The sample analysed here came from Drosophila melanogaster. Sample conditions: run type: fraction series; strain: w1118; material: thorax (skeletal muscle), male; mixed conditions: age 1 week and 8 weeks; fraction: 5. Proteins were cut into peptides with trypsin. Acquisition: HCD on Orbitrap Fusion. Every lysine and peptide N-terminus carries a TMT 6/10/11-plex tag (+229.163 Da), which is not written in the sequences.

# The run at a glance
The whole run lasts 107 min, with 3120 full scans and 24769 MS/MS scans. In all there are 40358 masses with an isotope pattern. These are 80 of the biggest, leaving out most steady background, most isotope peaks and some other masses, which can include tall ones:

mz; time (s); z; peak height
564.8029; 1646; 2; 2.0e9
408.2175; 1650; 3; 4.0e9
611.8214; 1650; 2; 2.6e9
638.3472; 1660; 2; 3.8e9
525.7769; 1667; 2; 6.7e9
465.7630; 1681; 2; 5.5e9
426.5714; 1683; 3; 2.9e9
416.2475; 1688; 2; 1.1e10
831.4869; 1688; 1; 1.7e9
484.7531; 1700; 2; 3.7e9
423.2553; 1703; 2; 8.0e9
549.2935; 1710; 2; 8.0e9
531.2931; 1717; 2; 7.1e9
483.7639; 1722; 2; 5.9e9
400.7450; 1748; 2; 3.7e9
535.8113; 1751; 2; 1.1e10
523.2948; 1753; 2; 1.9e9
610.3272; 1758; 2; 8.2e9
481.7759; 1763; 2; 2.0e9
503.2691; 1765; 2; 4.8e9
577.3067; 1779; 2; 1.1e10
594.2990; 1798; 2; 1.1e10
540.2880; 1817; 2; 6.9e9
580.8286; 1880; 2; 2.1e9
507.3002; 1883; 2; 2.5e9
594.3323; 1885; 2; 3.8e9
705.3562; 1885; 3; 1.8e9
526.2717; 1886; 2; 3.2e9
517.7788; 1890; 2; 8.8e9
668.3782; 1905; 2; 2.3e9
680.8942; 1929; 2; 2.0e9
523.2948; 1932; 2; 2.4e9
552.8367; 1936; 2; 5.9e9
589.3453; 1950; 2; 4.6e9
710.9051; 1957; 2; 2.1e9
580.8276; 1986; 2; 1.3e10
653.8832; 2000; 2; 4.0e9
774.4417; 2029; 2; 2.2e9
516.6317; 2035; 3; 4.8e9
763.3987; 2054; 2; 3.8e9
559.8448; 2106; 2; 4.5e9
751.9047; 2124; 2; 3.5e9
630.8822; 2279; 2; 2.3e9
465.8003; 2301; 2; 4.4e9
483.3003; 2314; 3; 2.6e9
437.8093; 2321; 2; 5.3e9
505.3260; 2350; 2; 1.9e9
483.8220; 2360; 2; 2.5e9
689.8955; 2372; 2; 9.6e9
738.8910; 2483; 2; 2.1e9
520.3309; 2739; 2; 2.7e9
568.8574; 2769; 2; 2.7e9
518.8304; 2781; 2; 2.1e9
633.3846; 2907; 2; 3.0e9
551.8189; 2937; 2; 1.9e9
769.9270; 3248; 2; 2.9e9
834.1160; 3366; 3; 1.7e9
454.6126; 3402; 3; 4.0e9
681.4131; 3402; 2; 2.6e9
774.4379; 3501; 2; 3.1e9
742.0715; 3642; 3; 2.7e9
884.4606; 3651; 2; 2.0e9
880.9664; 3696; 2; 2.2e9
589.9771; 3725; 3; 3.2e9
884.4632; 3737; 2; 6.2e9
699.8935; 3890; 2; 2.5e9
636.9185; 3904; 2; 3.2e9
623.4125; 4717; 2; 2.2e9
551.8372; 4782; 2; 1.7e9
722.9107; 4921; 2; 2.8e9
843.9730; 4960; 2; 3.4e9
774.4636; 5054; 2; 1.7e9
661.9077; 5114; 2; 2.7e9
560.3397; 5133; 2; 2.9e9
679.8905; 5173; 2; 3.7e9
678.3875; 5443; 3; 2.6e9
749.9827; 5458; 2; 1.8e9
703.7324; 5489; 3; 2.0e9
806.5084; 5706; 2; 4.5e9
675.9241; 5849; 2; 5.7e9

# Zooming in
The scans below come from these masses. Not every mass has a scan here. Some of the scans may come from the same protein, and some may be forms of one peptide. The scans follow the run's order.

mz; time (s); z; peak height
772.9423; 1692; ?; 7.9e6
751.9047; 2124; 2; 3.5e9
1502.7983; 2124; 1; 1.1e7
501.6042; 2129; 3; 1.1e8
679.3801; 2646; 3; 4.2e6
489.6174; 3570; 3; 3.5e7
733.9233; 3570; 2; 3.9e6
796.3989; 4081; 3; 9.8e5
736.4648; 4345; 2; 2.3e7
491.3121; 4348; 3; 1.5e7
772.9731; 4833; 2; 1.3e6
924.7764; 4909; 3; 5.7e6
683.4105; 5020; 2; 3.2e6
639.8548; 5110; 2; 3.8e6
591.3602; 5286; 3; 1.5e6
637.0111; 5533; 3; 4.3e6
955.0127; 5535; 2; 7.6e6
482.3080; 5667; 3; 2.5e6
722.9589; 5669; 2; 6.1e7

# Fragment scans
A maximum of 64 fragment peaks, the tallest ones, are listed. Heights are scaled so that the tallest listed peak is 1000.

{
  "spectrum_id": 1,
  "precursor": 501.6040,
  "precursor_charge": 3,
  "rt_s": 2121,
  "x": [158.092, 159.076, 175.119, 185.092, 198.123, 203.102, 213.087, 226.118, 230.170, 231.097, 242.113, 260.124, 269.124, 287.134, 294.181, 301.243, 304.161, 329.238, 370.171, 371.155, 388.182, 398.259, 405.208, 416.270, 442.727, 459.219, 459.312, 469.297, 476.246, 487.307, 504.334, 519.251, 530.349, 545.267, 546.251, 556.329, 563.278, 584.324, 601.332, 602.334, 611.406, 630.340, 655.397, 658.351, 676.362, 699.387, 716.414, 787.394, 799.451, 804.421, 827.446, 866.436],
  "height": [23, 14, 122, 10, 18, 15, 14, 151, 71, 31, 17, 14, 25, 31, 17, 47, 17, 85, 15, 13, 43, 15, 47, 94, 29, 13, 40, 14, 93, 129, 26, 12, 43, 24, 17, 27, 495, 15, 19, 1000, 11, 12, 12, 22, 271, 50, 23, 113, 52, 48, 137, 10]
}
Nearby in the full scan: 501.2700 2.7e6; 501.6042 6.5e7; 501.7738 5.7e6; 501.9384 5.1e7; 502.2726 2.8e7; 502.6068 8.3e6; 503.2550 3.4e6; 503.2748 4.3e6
Matched peaks: 175.119 y1 | 304.161 y2 | 405.208 y3 | 476.246 y4 | 563.278 y5 | 676.362 y6 | 804.421 y7 | 329.238 b1 | 416.270 b2 | 487.307 b3 | 602.334 b4 | 699.387 b5 | 827.446 b6 | 158.092 y1-NH3 | 287.134 y2-NH3 | 388.182 y3-NH3 | 459.219 y4-NH3 | 545.267 y5-H2O | 546.251 y5-NH3 | 658.351 y6-H2O | 787.394 y7-NH3 | 442.727 y8-NH3++ | 398.259 b2-H2O | 469.297 b3-H2O | 584.324 b4-H2O | 301.243 a1 | 459.312 a3 | 799.451 a6 | 159.076 SA internal | 185.092 DP-CO internal | 198.123 PQ-CO internal | 203.102 TE-CO internal | 213.087 DP internal | 226.118 PQ internal | 231.097 TE internal | 242.113 SAT-H2O internal | 260.124 SAT internal | 371.155 SADP internal | 230.170 intact tag
Interpretation: VSADPQISATER
Estimated probability: 99%
Other contenders: none
Protein: LP08340p (A9UNH0)

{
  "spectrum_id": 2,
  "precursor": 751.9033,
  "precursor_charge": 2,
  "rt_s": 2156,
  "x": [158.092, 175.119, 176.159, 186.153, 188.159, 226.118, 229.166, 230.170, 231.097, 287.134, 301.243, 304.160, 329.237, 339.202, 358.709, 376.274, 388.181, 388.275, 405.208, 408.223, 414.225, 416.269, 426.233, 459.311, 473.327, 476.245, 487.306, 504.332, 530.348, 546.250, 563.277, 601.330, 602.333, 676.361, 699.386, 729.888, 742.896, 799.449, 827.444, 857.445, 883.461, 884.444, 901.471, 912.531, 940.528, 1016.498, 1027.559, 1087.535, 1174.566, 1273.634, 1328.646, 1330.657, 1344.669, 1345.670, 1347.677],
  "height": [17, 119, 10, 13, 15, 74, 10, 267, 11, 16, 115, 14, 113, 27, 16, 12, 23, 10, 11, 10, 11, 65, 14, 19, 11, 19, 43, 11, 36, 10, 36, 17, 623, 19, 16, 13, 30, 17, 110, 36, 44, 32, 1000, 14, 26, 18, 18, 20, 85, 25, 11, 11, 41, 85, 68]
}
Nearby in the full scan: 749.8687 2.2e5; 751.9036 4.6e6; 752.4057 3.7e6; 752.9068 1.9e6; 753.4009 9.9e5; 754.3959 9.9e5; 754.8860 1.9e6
Same neutral mass as scan 1, in a different charge state. Shared peaks include that scan's b5, b6, y1, y2, y3, y4, y5 and y6.
Matched peaks: 175.119 y1 | 304.160 y2 | 405.208 y3 | 476.245 y4 | 563.277 y5 | 676.361 y6 | 901.471 y8 | 1016.498 y9 | 1087.535 y10 | 1174.566 y11 | 329.237 b1 | 416.269 b2 | 487.306 b3 | 602.333 b4 | 699.386 b5 | 827.444 b6 | 940.528 b7 | 1027.559 b8 | 158.092 y1-NH3 | 287.134 y2-NH3 | 388.181 y3-NH3 | 546.250 y5-NH3 | 883.461 y8-H2O | 884.444 y8-NH3 | 301.243 a1 | 388.275 a2 | 459.311 a3 | 799.449 a6 | 912.531 a7 | 742.896 prec-H2O++ | 226.118 PQ internal | 231.097 TE internal | 339.202 PQI internal | 426.233 PQIS internal | 230.170 intact tag
Interpretation: VSADPQISATER
Estimated probability: 99%
Other contenders: none
Protein: LP08340p (A9UNH0)

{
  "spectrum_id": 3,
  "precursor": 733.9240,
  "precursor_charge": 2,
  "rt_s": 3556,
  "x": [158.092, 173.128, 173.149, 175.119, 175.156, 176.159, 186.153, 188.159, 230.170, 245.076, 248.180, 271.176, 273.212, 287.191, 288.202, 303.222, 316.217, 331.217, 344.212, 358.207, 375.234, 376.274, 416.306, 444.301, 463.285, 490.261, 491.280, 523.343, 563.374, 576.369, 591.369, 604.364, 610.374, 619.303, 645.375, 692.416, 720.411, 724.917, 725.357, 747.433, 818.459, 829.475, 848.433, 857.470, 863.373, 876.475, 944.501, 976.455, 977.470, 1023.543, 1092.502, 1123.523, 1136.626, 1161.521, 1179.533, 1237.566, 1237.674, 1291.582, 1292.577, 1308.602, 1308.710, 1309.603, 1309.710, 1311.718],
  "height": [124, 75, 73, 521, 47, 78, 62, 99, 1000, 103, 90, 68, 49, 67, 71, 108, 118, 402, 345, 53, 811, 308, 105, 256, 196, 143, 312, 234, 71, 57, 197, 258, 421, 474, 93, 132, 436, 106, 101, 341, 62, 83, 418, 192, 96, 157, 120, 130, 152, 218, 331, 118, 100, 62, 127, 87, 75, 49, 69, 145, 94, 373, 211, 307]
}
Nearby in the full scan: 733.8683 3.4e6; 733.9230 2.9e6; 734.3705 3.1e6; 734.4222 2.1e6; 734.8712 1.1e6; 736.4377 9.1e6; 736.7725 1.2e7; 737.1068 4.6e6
Matched peaks: 376.274 y1 | 523.343 y2 | 610.374 y3 | 747.433 y4 | 876.475 y5 | 1023.543 y6 | 1136.626 y7 | 331.217 b1 | 444.301 b2 | 591.369 b3 | 720.411 b4 | 857.470 b5 | 944.501 b6 | 303.222 a1 | 416.306 a2 | 563.374 a3 | 692.416 a4 | 829.475 a5 | 724.917 prec-H2O++ | 230.170 intact tag
Interpretation: TIFEHSFK
Estimated probability: 99%
Other contenders: none
Protein: Spermine synthase, isoform C (Sms, X2JB05)

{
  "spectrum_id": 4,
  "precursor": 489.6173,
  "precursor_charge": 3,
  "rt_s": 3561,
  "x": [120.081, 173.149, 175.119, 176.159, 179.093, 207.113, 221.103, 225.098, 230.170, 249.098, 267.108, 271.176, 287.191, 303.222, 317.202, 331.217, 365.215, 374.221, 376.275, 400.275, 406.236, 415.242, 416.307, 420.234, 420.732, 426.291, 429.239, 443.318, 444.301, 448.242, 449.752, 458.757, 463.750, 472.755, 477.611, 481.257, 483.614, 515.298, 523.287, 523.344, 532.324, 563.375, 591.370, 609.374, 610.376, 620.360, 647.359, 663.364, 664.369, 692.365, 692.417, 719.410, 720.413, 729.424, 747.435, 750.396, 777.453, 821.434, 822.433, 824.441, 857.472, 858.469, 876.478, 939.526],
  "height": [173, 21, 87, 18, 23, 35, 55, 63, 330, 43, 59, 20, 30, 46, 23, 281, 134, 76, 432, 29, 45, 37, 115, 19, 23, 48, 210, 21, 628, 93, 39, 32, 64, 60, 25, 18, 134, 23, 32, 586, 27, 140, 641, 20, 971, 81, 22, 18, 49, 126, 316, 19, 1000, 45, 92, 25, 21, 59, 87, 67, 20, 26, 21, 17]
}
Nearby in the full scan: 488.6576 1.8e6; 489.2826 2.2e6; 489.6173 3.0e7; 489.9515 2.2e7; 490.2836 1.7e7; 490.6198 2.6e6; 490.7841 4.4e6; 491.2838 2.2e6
The same neutral mass as scan 3, in a different charge state and at about the same time. Shared peaks include that scan's b3, b4, b5, y1, y2, y3, y4 and y5.
Matched peaks: 376.275 y1 | 523.344 y2 | 610.376 y3 | 747.435 y4 | 374.221 y4++ | 876.478 y5 | 331.217 b1 | 444.301 b2 | 591.370 b3 | 720.413 b4 | 857.472 b5 | 429.239 b5++ | 472.755 b6++ | 729.424 y4-H2O | 365.215 y4-H2O++ | 858.469 y5-H2O | 426.291 b2-H2O | 420.234 b5-H2O++ | 463.750 b6-H2O++ | 303.222 a1 | 416.307 a2 | 563.375 a3 | 692.417 a4 | 483.614 prec-H2O+++ | 225.098 HS internal | 249.098 EH-H2O internal | 267.108 EH internal | 120.081 immonium F | 230.170 intact tag
Interpretation: TIFEHSFK
Estimated probability: 99%
Other contenders: none
Protein: Spermine synthase, isoform C (Sms, X2JB05)

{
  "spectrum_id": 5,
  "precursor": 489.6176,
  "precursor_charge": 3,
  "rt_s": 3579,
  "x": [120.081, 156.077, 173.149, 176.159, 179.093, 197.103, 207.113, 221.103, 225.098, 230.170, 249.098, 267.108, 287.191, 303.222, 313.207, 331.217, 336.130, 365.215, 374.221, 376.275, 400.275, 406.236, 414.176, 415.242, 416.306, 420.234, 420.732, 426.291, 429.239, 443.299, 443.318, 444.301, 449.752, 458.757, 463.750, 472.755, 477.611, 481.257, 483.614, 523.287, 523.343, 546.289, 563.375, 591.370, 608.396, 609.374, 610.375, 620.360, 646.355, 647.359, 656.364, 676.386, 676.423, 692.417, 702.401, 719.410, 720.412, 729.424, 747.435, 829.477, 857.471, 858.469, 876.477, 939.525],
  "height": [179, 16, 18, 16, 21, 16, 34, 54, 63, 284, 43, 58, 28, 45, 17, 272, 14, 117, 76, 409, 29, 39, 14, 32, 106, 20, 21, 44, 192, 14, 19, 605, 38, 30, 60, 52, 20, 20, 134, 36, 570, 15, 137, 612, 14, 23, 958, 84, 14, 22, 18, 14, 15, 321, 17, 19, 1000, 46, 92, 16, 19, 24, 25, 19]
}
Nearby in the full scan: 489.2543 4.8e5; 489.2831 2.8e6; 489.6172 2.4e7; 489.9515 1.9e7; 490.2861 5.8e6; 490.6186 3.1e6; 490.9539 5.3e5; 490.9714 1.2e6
The same precursor as scan 4 and at about the same time. Shared peaks include scan 4's b5++, b6++, y1, y2, y3, y4, y4++ and y5.
Matched peaks: 376.275 y1 | 523.343 y2 | 610.375 y3 | 747.435 y4 | 374.221 y4++ | 876.477 y5 | 331.217 b1 | 444.301 b2 | 591.370 b3 | 720.412 b4 | 857.471 b5 | 429.239 b5++ | 472.755 b6++ | 546.289 b7++ | 729.424 y4-H2O | 365.215 y4-H2O++ | 858.469 y5-H2O | 426.291 b2-H2O | 702.401 b4-H2O | 420.234 b5-H2O++ | 463.750 b6-H2O++ | 303.222 a1 | 416.306 a2 | 563.375 a3 | 692.417 a4 | 829.477 a5 | 483.614 prec-H2O+++ | 197.103 HS-CO internal | 225.098 HS internal | 249.098 EH-H2O internal | 267.108 EH internal | 414.176 FEH internal | 120.081 immonium F | 230.170 intact tag | 420.732 b5-H2O++ iso1
Interpretation: TIFEHSFK
Estimated probability: 99%
Other contenders: none
Protein: Spermine synthase, isoform C (Sms, X2JB05)

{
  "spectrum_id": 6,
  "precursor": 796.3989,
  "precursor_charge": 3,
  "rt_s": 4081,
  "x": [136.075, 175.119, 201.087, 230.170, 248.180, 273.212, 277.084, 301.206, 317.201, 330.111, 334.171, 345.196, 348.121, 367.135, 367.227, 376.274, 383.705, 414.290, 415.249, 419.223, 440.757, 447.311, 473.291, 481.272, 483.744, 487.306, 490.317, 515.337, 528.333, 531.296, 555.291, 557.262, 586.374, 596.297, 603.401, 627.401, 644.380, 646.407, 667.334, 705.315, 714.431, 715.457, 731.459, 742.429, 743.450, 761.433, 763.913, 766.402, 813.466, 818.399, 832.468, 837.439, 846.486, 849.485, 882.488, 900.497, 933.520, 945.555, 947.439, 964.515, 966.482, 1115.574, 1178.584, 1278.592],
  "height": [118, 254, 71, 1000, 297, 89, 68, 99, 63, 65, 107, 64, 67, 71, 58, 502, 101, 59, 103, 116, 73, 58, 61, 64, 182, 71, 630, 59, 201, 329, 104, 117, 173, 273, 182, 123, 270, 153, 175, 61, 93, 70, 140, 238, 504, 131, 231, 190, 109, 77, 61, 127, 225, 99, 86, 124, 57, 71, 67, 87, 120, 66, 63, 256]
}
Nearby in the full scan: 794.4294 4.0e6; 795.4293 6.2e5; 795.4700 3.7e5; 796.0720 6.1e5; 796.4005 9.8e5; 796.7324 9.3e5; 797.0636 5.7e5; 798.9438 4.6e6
Matched peaks: 175.119 y1 | 705.315 y6 | 818.399 y7 | 947.439 y8 | 1278.592 y11 | 531.296 b3 | 644.380 b4 | 743.450 b5 | 440.757 b6++ | 555.291 b8++ | 715.457 a5 | 230.170 intact tag
Interpretation: VSDIVHNDPSFEIATNEDR
Estimated probability: 85%
Other contenders: none
Protein: Rabaptin-5-associated exchange factor for Rab5 (Rabex-5, Q9W0H9)

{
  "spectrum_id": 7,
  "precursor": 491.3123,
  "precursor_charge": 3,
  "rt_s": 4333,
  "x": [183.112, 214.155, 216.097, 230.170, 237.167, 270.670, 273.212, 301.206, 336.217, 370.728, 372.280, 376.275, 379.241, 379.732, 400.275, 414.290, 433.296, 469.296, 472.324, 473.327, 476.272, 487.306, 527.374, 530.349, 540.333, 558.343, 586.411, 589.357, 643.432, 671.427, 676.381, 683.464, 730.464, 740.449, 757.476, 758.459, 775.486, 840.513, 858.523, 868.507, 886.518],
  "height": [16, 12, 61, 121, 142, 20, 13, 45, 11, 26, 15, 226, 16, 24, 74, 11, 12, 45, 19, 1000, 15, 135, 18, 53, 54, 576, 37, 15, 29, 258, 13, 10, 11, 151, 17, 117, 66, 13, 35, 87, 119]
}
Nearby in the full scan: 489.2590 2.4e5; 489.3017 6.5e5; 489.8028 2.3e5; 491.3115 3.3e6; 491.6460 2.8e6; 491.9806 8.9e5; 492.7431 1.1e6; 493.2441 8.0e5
Matched peaks: 376.275 y1 | 473.327 y2 | 237.167 y2++ | 586.411 y3 | 301.206 b1 | 400.275 b2 | 487.306 b3 | 558.343 b4 | 671.427 b5 | 758.459 b6 | 886.518 b7 | 469.296 b3-H2O | 540.333 b4-H2O | 740.449 b6-H2O | 868.507 b7-H2O | 273.212 a1 | 372.280 a2 | 530.349 a4 | 643.432 a5 | 730.464 a6 | 858.523 a7 | 216.097 SQ internal | 230.170 intact tag
Interpretation: AVSALSQIPK
Estimated probability: 99%
Other contenders: none
Protein: Cullin-associated NEDD8-dissociated protein 1 (Cand1, Q9VKY2)

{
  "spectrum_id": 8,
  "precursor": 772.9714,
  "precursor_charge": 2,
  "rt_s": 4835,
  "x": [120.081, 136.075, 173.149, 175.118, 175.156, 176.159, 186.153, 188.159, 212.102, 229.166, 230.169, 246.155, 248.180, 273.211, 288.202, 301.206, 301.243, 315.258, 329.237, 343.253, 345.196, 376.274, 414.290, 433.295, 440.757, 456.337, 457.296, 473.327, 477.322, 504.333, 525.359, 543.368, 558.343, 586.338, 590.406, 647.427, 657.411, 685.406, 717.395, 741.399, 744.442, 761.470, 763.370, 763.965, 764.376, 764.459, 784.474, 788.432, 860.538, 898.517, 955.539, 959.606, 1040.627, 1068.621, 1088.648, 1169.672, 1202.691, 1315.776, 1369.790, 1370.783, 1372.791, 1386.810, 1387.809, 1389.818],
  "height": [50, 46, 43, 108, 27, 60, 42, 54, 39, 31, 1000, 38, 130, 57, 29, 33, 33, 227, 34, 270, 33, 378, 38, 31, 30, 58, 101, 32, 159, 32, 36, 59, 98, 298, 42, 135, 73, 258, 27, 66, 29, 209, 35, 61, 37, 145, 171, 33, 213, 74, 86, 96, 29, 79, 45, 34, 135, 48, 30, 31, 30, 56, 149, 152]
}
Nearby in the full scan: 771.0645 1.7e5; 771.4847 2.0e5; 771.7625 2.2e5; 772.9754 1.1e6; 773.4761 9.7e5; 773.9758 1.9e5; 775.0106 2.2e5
Matched peaks: 376.274 y1 | 477.322 y2 | 590.406 y3 | 647.427 y4 | 761.470 y5 | 860.538 y6 | 959.606 y7 | 1088.648 y8 | 1202.691 y9 | 343.253 b1 | 457.296 b2 | 586.338 b3 | 685.406 b4 | 784.474 b5 | 898.517 b6 | 955.539 b7 | 1068.621 b8 | 1169.672 b9 | 744.442 y5-NH3 | 315.258 a1 | 558.343 a3 | 657.411 a4 | 1040.627 a8 | 763.965 prec-H2O++ | 764.459 prec-NH3++ | 230.169 intact tag
Interpretation: INEVVNGLTK
Estimated probability: 99%
Other contenders: none
Protein: Platelet-activating factor acetylhydrolase IB subunit beta homolog (Paf-AHalpha, Q9VXP4)

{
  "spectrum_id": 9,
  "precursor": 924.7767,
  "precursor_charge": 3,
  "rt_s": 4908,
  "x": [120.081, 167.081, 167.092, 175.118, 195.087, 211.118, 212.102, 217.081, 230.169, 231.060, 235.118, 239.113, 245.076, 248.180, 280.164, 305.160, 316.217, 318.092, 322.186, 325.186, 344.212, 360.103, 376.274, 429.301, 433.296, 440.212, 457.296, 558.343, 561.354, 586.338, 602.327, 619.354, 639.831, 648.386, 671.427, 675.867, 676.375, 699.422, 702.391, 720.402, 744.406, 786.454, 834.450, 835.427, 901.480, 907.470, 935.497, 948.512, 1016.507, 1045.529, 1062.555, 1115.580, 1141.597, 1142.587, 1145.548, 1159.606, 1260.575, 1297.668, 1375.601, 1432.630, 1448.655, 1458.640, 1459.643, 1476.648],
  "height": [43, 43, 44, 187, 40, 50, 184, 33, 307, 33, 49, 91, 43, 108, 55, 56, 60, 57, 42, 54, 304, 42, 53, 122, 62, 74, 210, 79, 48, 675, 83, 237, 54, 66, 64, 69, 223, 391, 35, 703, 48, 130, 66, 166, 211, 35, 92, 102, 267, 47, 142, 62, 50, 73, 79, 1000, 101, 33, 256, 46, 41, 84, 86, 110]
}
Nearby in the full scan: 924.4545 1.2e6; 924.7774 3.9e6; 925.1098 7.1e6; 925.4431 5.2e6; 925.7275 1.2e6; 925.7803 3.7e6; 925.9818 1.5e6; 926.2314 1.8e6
Matched peaks: 175.118 y1 | 322.186 y2 | 619.354 y5 | 720.402 y6 | 835.427 y7 | 948.512 y8 | 1062.555 y9 | 1159.606 y10 | 344.212 b1 | 457.296 b2 | 586.338 b3 | 699.422 b4 | 786.454 b5 | 901.480 b6 | 1016.507 b7 | 1145.548 b8 | 1260.575 b9 | 1375.601 b10 | 1476.648 b11 | 305.160 y2-NH3 | 602.327 y5-NH3 | 702.391 y6-H2O | 1045.529 y9-NH3 | 1141.597 y10-H2O | 1142.587 y10-NH3 | 639.831 y11-H2O++ | 1458.640 b11-H2O | 316.217 a1 | 429.301 a2 | 558.343 a3 | 671.427 a4 | 1448.655 a11 | 211.118 TH-CO internal | 212.102 PN internal | 217.081 DT internal | 231.060 DD internal | 235.118 HP internal | 239.113 TH internal | 245.076 DE internal | 318.092 SDD internal | 325.186 PNI internal | 360.103 DDE internal | 440.212 PNID internal | 120.081 immonium F | 230.169 intact tag | 1459.643 b11-H2O iso1
Interpretation: NIEISDDEDDTHPNIDTPSLFR
Estimated probability: 99%
Other contenders: none
Protein: Hsp90 co-chaperone Cdc37 (Cdc37, Q24276)

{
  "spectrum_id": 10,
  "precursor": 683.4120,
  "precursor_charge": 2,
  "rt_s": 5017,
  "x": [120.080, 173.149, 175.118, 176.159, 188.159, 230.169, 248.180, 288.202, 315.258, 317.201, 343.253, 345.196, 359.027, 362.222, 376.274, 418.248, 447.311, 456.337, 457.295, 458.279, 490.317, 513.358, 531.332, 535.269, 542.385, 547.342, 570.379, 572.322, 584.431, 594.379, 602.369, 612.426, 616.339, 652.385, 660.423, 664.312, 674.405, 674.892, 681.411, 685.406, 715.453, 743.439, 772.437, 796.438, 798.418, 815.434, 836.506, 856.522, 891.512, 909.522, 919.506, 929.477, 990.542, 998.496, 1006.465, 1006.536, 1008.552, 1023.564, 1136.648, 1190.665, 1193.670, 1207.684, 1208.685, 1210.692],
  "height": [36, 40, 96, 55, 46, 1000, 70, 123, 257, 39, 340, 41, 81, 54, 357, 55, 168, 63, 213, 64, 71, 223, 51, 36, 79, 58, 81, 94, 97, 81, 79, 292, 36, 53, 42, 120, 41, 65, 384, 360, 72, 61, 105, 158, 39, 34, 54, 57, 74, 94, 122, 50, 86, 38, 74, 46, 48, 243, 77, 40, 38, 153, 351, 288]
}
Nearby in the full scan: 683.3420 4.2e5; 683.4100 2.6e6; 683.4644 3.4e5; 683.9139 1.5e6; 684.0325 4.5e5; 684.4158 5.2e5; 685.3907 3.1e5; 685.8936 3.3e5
Matched peaks: 376.274 y1 | 447.311 y2 | 594.379 y3 | 681.411 y4 | 796.438 y5 | 909.522 y6 | 1023.564 y7 | 343.253 b1 | 457.295 b2 | 570.379 b3 | 685.406 b4 | 772.437 b5 | 919.506 b6 | 990.542 b7 | 891.512 y6-H2O | 1006.536 y7-NH3 | 315.258 a1 | 542.385 a3 | 674.405 prec-H2O++ | 674.892 prec-NH3++ | 120.080 immonium F | 230.169 intact tag
Interpretation: INLDSFAK
Estimated probability: 99%
Other contenders: none
Protein: DNA-directed RNA polymerase I subunit RPA1 (RpI1, P91875)
Apparently also in the isolation window: STIALFEK, charge 2, m/z 683.92; its peaks: 418.248 b2 | 531.332 b3 | 602.369 b4 | 652.385 y3 | 715.453 b5 | 836.506 y5

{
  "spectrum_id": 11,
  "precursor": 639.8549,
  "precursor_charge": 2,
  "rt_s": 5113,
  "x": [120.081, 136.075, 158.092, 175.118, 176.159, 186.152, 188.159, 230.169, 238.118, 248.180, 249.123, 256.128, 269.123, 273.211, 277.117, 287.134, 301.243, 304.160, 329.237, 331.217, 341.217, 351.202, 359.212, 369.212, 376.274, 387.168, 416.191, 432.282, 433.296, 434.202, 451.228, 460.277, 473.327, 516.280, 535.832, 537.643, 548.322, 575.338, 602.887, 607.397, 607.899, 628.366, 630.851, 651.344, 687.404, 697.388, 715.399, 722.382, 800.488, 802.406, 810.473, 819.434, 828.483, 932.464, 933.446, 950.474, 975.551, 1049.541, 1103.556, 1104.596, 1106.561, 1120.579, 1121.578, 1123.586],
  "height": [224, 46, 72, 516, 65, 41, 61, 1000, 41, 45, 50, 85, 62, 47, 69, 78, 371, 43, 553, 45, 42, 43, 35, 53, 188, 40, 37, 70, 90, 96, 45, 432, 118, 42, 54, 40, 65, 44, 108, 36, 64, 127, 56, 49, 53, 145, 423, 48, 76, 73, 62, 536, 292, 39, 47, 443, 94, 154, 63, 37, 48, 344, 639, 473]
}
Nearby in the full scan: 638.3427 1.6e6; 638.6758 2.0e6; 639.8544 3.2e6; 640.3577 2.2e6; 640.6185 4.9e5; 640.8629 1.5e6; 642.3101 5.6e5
Matched peaks: 175.118 y1 | 304.160 y2 | 451.228 y3 | 651.344 y5 | 722.382 y6 | 819.434 y7 | 950.474 y8 | 329.237 b1 | 460.277 b2 | 628.366 b4 | 715.399 b5 | 828.483 b6 | 975.551 b7 | 1104.596 b8 | 158.092 y1-NH3 | 287.134 y2-NH3 | 434.202 y3-NH3 | 802.406 y7-NH3 | 932.464 y8-H2O | 933.446 y8-NH3 | 697.388 b5-H2O | 810.473 b6-H2O | 301.243 a1 | 432.282 a2 | 687.404 a5 | 800.488 a6 | 630.851 prec-H2O++ | 238.118 PAS-H2O internal | 249.123 FE-CO internal | 256.128 PAS internal | 277.117 FE internal | 369.212 PASL internal | 387.168 MPAS internal | 516.280 PASLF internal | 120.081 immonium F | 230.169 intact tag
Interpretation: VMPASLFER
Estimated probability: 99%
Other contenders: none
Protein: HMG-coA reductase degradation 3, isoform A (Hrd3, Q9V415)

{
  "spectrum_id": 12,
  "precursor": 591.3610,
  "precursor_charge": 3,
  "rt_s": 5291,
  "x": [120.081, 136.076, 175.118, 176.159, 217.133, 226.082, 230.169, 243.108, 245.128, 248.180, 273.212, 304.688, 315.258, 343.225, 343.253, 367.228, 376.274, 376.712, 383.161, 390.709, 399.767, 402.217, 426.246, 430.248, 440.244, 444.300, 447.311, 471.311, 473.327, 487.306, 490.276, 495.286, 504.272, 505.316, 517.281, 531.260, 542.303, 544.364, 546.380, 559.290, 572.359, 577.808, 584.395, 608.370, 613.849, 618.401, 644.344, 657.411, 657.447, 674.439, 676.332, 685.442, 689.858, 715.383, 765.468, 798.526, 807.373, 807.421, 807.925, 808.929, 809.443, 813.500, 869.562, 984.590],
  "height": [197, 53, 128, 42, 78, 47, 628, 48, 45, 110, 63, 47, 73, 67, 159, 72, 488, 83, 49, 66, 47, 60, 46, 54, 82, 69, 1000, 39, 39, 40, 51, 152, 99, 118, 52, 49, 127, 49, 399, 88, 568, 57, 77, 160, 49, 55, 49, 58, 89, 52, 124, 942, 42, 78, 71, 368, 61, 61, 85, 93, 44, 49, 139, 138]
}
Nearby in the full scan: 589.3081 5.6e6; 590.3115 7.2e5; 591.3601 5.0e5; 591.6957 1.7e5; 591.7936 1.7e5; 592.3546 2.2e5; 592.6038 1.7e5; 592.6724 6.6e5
Matched peaks: 376.274 y1 | 447.311 y2 | 546.380 y3 | 674.439 y4 | 343.253 b1 | 444.300 b2 | 572.359 b3 | 685.442 b4 | 798.526 b5 | 869.562 b6 | 984.590 b7 | 657.411 y4-NH3 | 315.258 a1 | 544.364 a3 | 657.447 a4 | 243.108 NQ internal | 230.169 intact tag
Interpretation: LTQLIADNQVAK
Estimated probability: 99%
Other contenders: none
Protein: Molybdenum cofactor biosynthesis protein 1 (Mocs1, Q8IQF1)

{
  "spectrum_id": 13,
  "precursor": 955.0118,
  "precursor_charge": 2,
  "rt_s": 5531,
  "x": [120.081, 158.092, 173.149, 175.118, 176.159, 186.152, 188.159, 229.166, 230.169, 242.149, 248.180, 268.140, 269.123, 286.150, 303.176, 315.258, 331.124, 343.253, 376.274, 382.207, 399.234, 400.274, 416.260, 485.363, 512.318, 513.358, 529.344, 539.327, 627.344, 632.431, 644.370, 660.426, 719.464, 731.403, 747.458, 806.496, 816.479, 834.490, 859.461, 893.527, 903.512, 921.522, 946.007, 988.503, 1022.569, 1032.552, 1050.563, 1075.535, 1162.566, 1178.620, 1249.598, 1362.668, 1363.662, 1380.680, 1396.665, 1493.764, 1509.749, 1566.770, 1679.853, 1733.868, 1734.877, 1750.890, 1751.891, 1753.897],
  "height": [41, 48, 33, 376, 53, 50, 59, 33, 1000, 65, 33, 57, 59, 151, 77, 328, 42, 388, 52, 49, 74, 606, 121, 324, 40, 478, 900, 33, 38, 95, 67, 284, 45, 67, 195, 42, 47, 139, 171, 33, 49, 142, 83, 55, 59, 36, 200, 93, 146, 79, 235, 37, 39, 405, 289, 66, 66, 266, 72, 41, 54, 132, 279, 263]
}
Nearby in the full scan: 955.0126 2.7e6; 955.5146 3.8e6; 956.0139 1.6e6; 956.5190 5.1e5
Matched peaks: 175.118 y1 | 303.176 y2 | 416.260 y3 | 529.344 y4 | 644.370 y5 | 731.403 y6 | 859.461 y7 | 988.503 y8 | 1075.535 y9 | 1162.566 y10 | 1249.598 y11 | 1396.665 y12 | 1509.749 y13 | 1566.770 y14 | 343.253 b1 | 400.274 b2 | 513.358 b3 | 660.426 b4 | 747.458 b5 | 834.490 b6 | 921.522 b7 | 1050.563 b8 | 1178.620 b9 | 1380.680 b11 | 1493.764 b12 | 158.092 y1-NH3 | 286.150 y2-NH3 | 399.234 y3-NH3 | 512.318 y4-NH3 | 627.344 y5-NH3 | 816.479 b6-H2O | 903.512 b7-H2O | 1032.552 b8-H2O | 1362.668 b11-H2O | 1363.662 b11-NH3 | 315.258 a1 | 485.363 a3 | 632.431 a4 | 719.464 a5 | 806.496 a6 | 893.527 a7 | 1022.569 a8 | 946.007 prec-H2O++ | 242.149 LQ internal | 331.124 QSD internal | 120.081 immonium F | 230.169 intact tag
Interpretation: LGIFSSSEQSDILQR
Estimated probability: 99%
Other contenders: none
Protein: Inositol polyphosphate 1-phosphatase (Ipp, O76455)

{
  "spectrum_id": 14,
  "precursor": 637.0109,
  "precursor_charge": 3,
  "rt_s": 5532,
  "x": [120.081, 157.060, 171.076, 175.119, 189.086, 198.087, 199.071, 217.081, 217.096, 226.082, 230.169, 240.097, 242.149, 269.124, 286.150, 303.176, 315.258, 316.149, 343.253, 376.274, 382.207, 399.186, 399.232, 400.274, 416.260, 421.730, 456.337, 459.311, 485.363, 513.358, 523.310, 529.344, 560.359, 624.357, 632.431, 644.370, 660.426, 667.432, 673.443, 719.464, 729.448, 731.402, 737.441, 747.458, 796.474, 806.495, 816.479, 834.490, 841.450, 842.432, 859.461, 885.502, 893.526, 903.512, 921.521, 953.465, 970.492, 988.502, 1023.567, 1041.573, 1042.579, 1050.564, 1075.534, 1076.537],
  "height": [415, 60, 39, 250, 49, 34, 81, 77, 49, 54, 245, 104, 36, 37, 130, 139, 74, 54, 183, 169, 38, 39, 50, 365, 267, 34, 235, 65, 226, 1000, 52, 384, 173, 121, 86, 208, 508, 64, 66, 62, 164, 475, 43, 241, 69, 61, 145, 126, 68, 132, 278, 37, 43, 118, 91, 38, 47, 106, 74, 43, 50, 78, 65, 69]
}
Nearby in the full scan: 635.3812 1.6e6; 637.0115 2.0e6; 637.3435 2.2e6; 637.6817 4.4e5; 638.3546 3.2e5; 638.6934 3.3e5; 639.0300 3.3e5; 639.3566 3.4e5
The same neutral mass as scan 13, in a different charge state and at about the same time. The peaks in common include scan 13's y2, y3, y4, y5, y6, y7, y8 and y9.
Matched peaks: 175.119 y1 | 303.176 y2 | 416.260 y3 | 529.344 y4 | 644.370 y5 | 731.402 y6 | 859.461 y7 | 988.502 y8 | 1075.534 y9 | 343.253 b1 | 400.274 b2 | 513.358 b3 | 660.426 b4 | 747.458 b5 | 834.490 b6 | 921.521 b7 | 1050.564 b8 | 286.150 y2-NH3 | 399.232 y3-NH3 | 841.450 y7-H2O | 842.432 y7-NH3 | 970.492 y8-H2O | 729.448 b5-H2O | 816.479 b6-H2O | 903.512 b7-H2O | 315.258 a1 | 485.363 a3 | 632.431 a4 | 719.464 a5 | 806.495 a6 | 893.526 a7 | 189.086 SE-CO internal | 199.071 SE-H2O internal | 217.081 SE internal | 242.149 LQ internal | 316.149 SDI internal | 120.081 immonium F | 230.169 intact tag | 1076.537 y9 iso1
Interpretation: LGIFSSSEQSDILQR
Estimated probability: 99%
Other contenders: none
Protein: Inositol polyphosphate 1-phosphatase (Ipp, O76455)

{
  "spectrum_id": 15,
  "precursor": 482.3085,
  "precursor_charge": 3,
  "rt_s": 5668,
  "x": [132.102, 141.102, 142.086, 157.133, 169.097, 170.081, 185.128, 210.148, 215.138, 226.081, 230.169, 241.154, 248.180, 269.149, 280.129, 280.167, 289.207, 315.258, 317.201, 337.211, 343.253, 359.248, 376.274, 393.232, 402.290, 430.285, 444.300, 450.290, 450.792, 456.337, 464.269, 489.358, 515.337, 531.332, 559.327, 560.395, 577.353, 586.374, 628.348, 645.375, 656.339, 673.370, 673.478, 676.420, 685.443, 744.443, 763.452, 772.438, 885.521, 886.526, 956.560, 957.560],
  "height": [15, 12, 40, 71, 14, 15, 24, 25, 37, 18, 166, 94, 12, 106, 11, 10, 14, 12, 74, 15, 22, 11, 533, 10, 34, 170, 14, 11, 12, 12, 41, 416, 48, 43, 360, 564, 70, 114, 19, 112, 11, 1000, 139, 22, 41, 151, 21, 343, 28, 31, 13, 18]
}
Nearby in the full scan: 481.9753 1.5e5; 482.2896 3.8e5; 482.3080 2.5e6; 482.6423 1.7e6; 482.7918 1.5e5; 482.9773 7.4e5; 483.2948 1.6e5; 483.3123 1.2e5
Matched peaks: 376.274 y1 | 489.358 y2 | 560.395 y3 | 673.478 y4 | 317.201 b1 | 430.285 b2 | 559.327 b3 | 673.370 b4 | 772.438 b5 | 885.521 b6 | 956.560 b7 | 359.248 y1-NH3 | 656.339 b4-NH3 | 289.207 a1 | 402.290 a2 | 531.332 a3 | 645.375 a4 | 744.443 a5 | 157.133 LA-CO internal | 185.128 LA internal | 230.169 intact tag | 886.526 b6 iso1
Interpretation: SLENVLAIK
Estimated probability: 99%
Other contenders: none
Protein: Spermine synthase, isoform C (Sms, X2JB05)

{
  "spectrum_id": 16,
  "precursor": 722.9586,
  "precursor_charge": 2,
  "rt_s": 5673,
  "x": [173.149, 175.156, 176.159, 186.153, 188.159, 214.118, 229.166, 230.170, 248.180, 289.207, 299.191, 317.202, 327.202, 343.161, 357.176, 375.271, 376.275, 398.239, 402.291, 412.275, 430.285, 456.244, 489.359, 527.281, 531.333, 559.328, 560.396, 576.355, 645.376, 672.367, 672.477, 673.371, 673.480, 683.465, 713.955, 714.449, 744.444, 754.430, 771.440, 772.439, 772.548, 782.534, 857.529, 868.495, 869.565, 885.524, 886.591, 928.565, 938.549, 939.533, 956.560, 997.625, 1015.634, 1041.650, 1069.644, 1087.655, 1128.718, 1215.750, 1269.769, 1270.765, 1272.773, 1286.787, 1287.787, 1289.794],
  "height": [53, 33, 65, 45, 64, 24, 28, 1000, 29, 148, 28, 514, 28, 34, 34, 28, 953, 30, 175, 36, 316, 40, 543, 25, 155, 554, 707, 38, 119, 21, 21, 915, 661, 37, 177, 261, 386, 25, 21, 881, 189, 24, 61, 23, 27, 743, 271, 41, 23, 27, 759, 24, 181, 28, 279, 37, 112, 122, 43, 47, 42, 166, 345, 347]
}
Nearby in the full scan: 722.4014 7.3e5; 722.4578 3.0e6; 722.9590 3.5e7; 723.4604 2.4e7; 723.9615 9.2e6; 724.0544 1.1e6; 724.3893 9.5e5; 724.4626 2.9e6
The same neutral mass as scan 15, in a different charge state and at about the same time. Shared peaks include scan 15's b4, b5, b6, b7, y1, y2, y3 and y4.
Matched peaks: 376.275 y1 | 489.359 y2 | 560.396 y3 | 673.480 y4 | 772.548 y5 | 886.591 y6 | 1015.634 y7 | 1128.718 y8 | 317.202 b1 | 430.285 b2 | 559.328 b3 | 673.371 b4 | 772.439 b5 | 885.524 b6 | 956.560 b7 | 1069.644 b8 | 869.565 y6-NH3 | 997.625 y7-H2O | 412.275 b2-H2O | 754.430 b5-H2O | 868.495 b6-NH3 | 938.549 b7-H2O | 939.533 b7-NH3 | 289.207 a1 | 402.291 a2 | 531.333 a3 | 645.376 a4 | 744.444 a5 | 857.529 a6 | 928.565 a7 | 1041.650 a8 | 713.955 prec-H2O++ | 714.449 prec-NH3++ | 214.118 NV internal | 327.202 NVL internal | 343.161 ENV internal | 357.176 LEN internal | 398.239 NVLA internal | 456.244 LENV internal | 230.170 intact tag
Interpretation: SLENVLAIK
Estimated probability: 99%
Other contenders: none
Protein: Spermine synthase, isoform C (Sms, X2JB05)

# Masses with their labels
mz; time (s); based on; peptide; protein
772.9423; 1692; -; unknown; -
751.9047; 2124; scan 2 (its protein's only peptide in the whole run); VSADPQISATER; LP08340p (A9UNH0) (rests on one peptide)
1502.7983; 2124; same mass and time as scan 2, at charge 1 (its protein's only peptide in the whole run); VSADPQISATER; LP08340p (A9UNH0) (rests on one peptide)
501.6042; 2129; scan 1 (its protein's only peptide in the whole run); VSADPQISATER; LP08340p (A9UNH0) (rests on one peptide)
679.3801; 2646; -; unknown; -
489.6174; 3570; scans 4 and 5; TIFEHSFK; Sms
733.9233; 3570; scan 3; TIFEHSFK; Sms
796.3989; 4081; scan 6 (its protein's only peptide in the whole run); VSDIVHNDPSFEIATNEDR; Rabex-5 (rests on one peptide)
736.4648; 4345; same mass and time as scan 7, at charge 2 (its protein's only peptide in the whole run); AVSALSQIPK; Cand1 (rests on one peptide)
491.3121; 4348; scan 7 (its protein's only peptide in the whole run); AVSALSQIPK; Cand1 (rests on one peptide)
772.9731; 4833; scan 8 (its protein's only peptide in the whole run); INEVVNGLTK; Paf-AHalpha (rests on one peptide)
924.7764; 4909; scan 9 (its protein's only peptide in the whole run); NIEISDDEDDTHPNIDTPSLFR; Cdc37 (rests on one peptide)
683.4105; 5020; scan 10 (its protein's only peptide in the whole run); INLDSFAK; RpI1 (rests on one peptide)
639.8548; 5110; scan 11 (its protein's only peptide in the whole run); VMPASLFER; Hrd3 (rests on one peptide)
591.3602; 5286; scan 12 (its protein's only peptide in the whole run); LTQLIADNQVAK; Mocs1 (rests on one peptide)
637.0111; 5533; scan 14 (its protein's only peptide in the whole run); LGIFSSSEQSDILQR; Ipp (rests on one peptide)
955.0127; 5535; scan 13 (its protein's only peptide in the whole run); LGIFSSSEQSDILQR; Ipp (rests on one peptide)
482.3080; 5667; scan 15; SLENVLAIK; Sms
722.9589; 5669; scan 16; SLENVLAIK; Sms

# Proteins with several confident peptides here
- Scans 3, 4, 5, 15 and 16: 2 peptides of Spermine synthase, isoform C (Sms, X2JB05). These scans cover residues 99-107 and 300-307 of its 457 residues.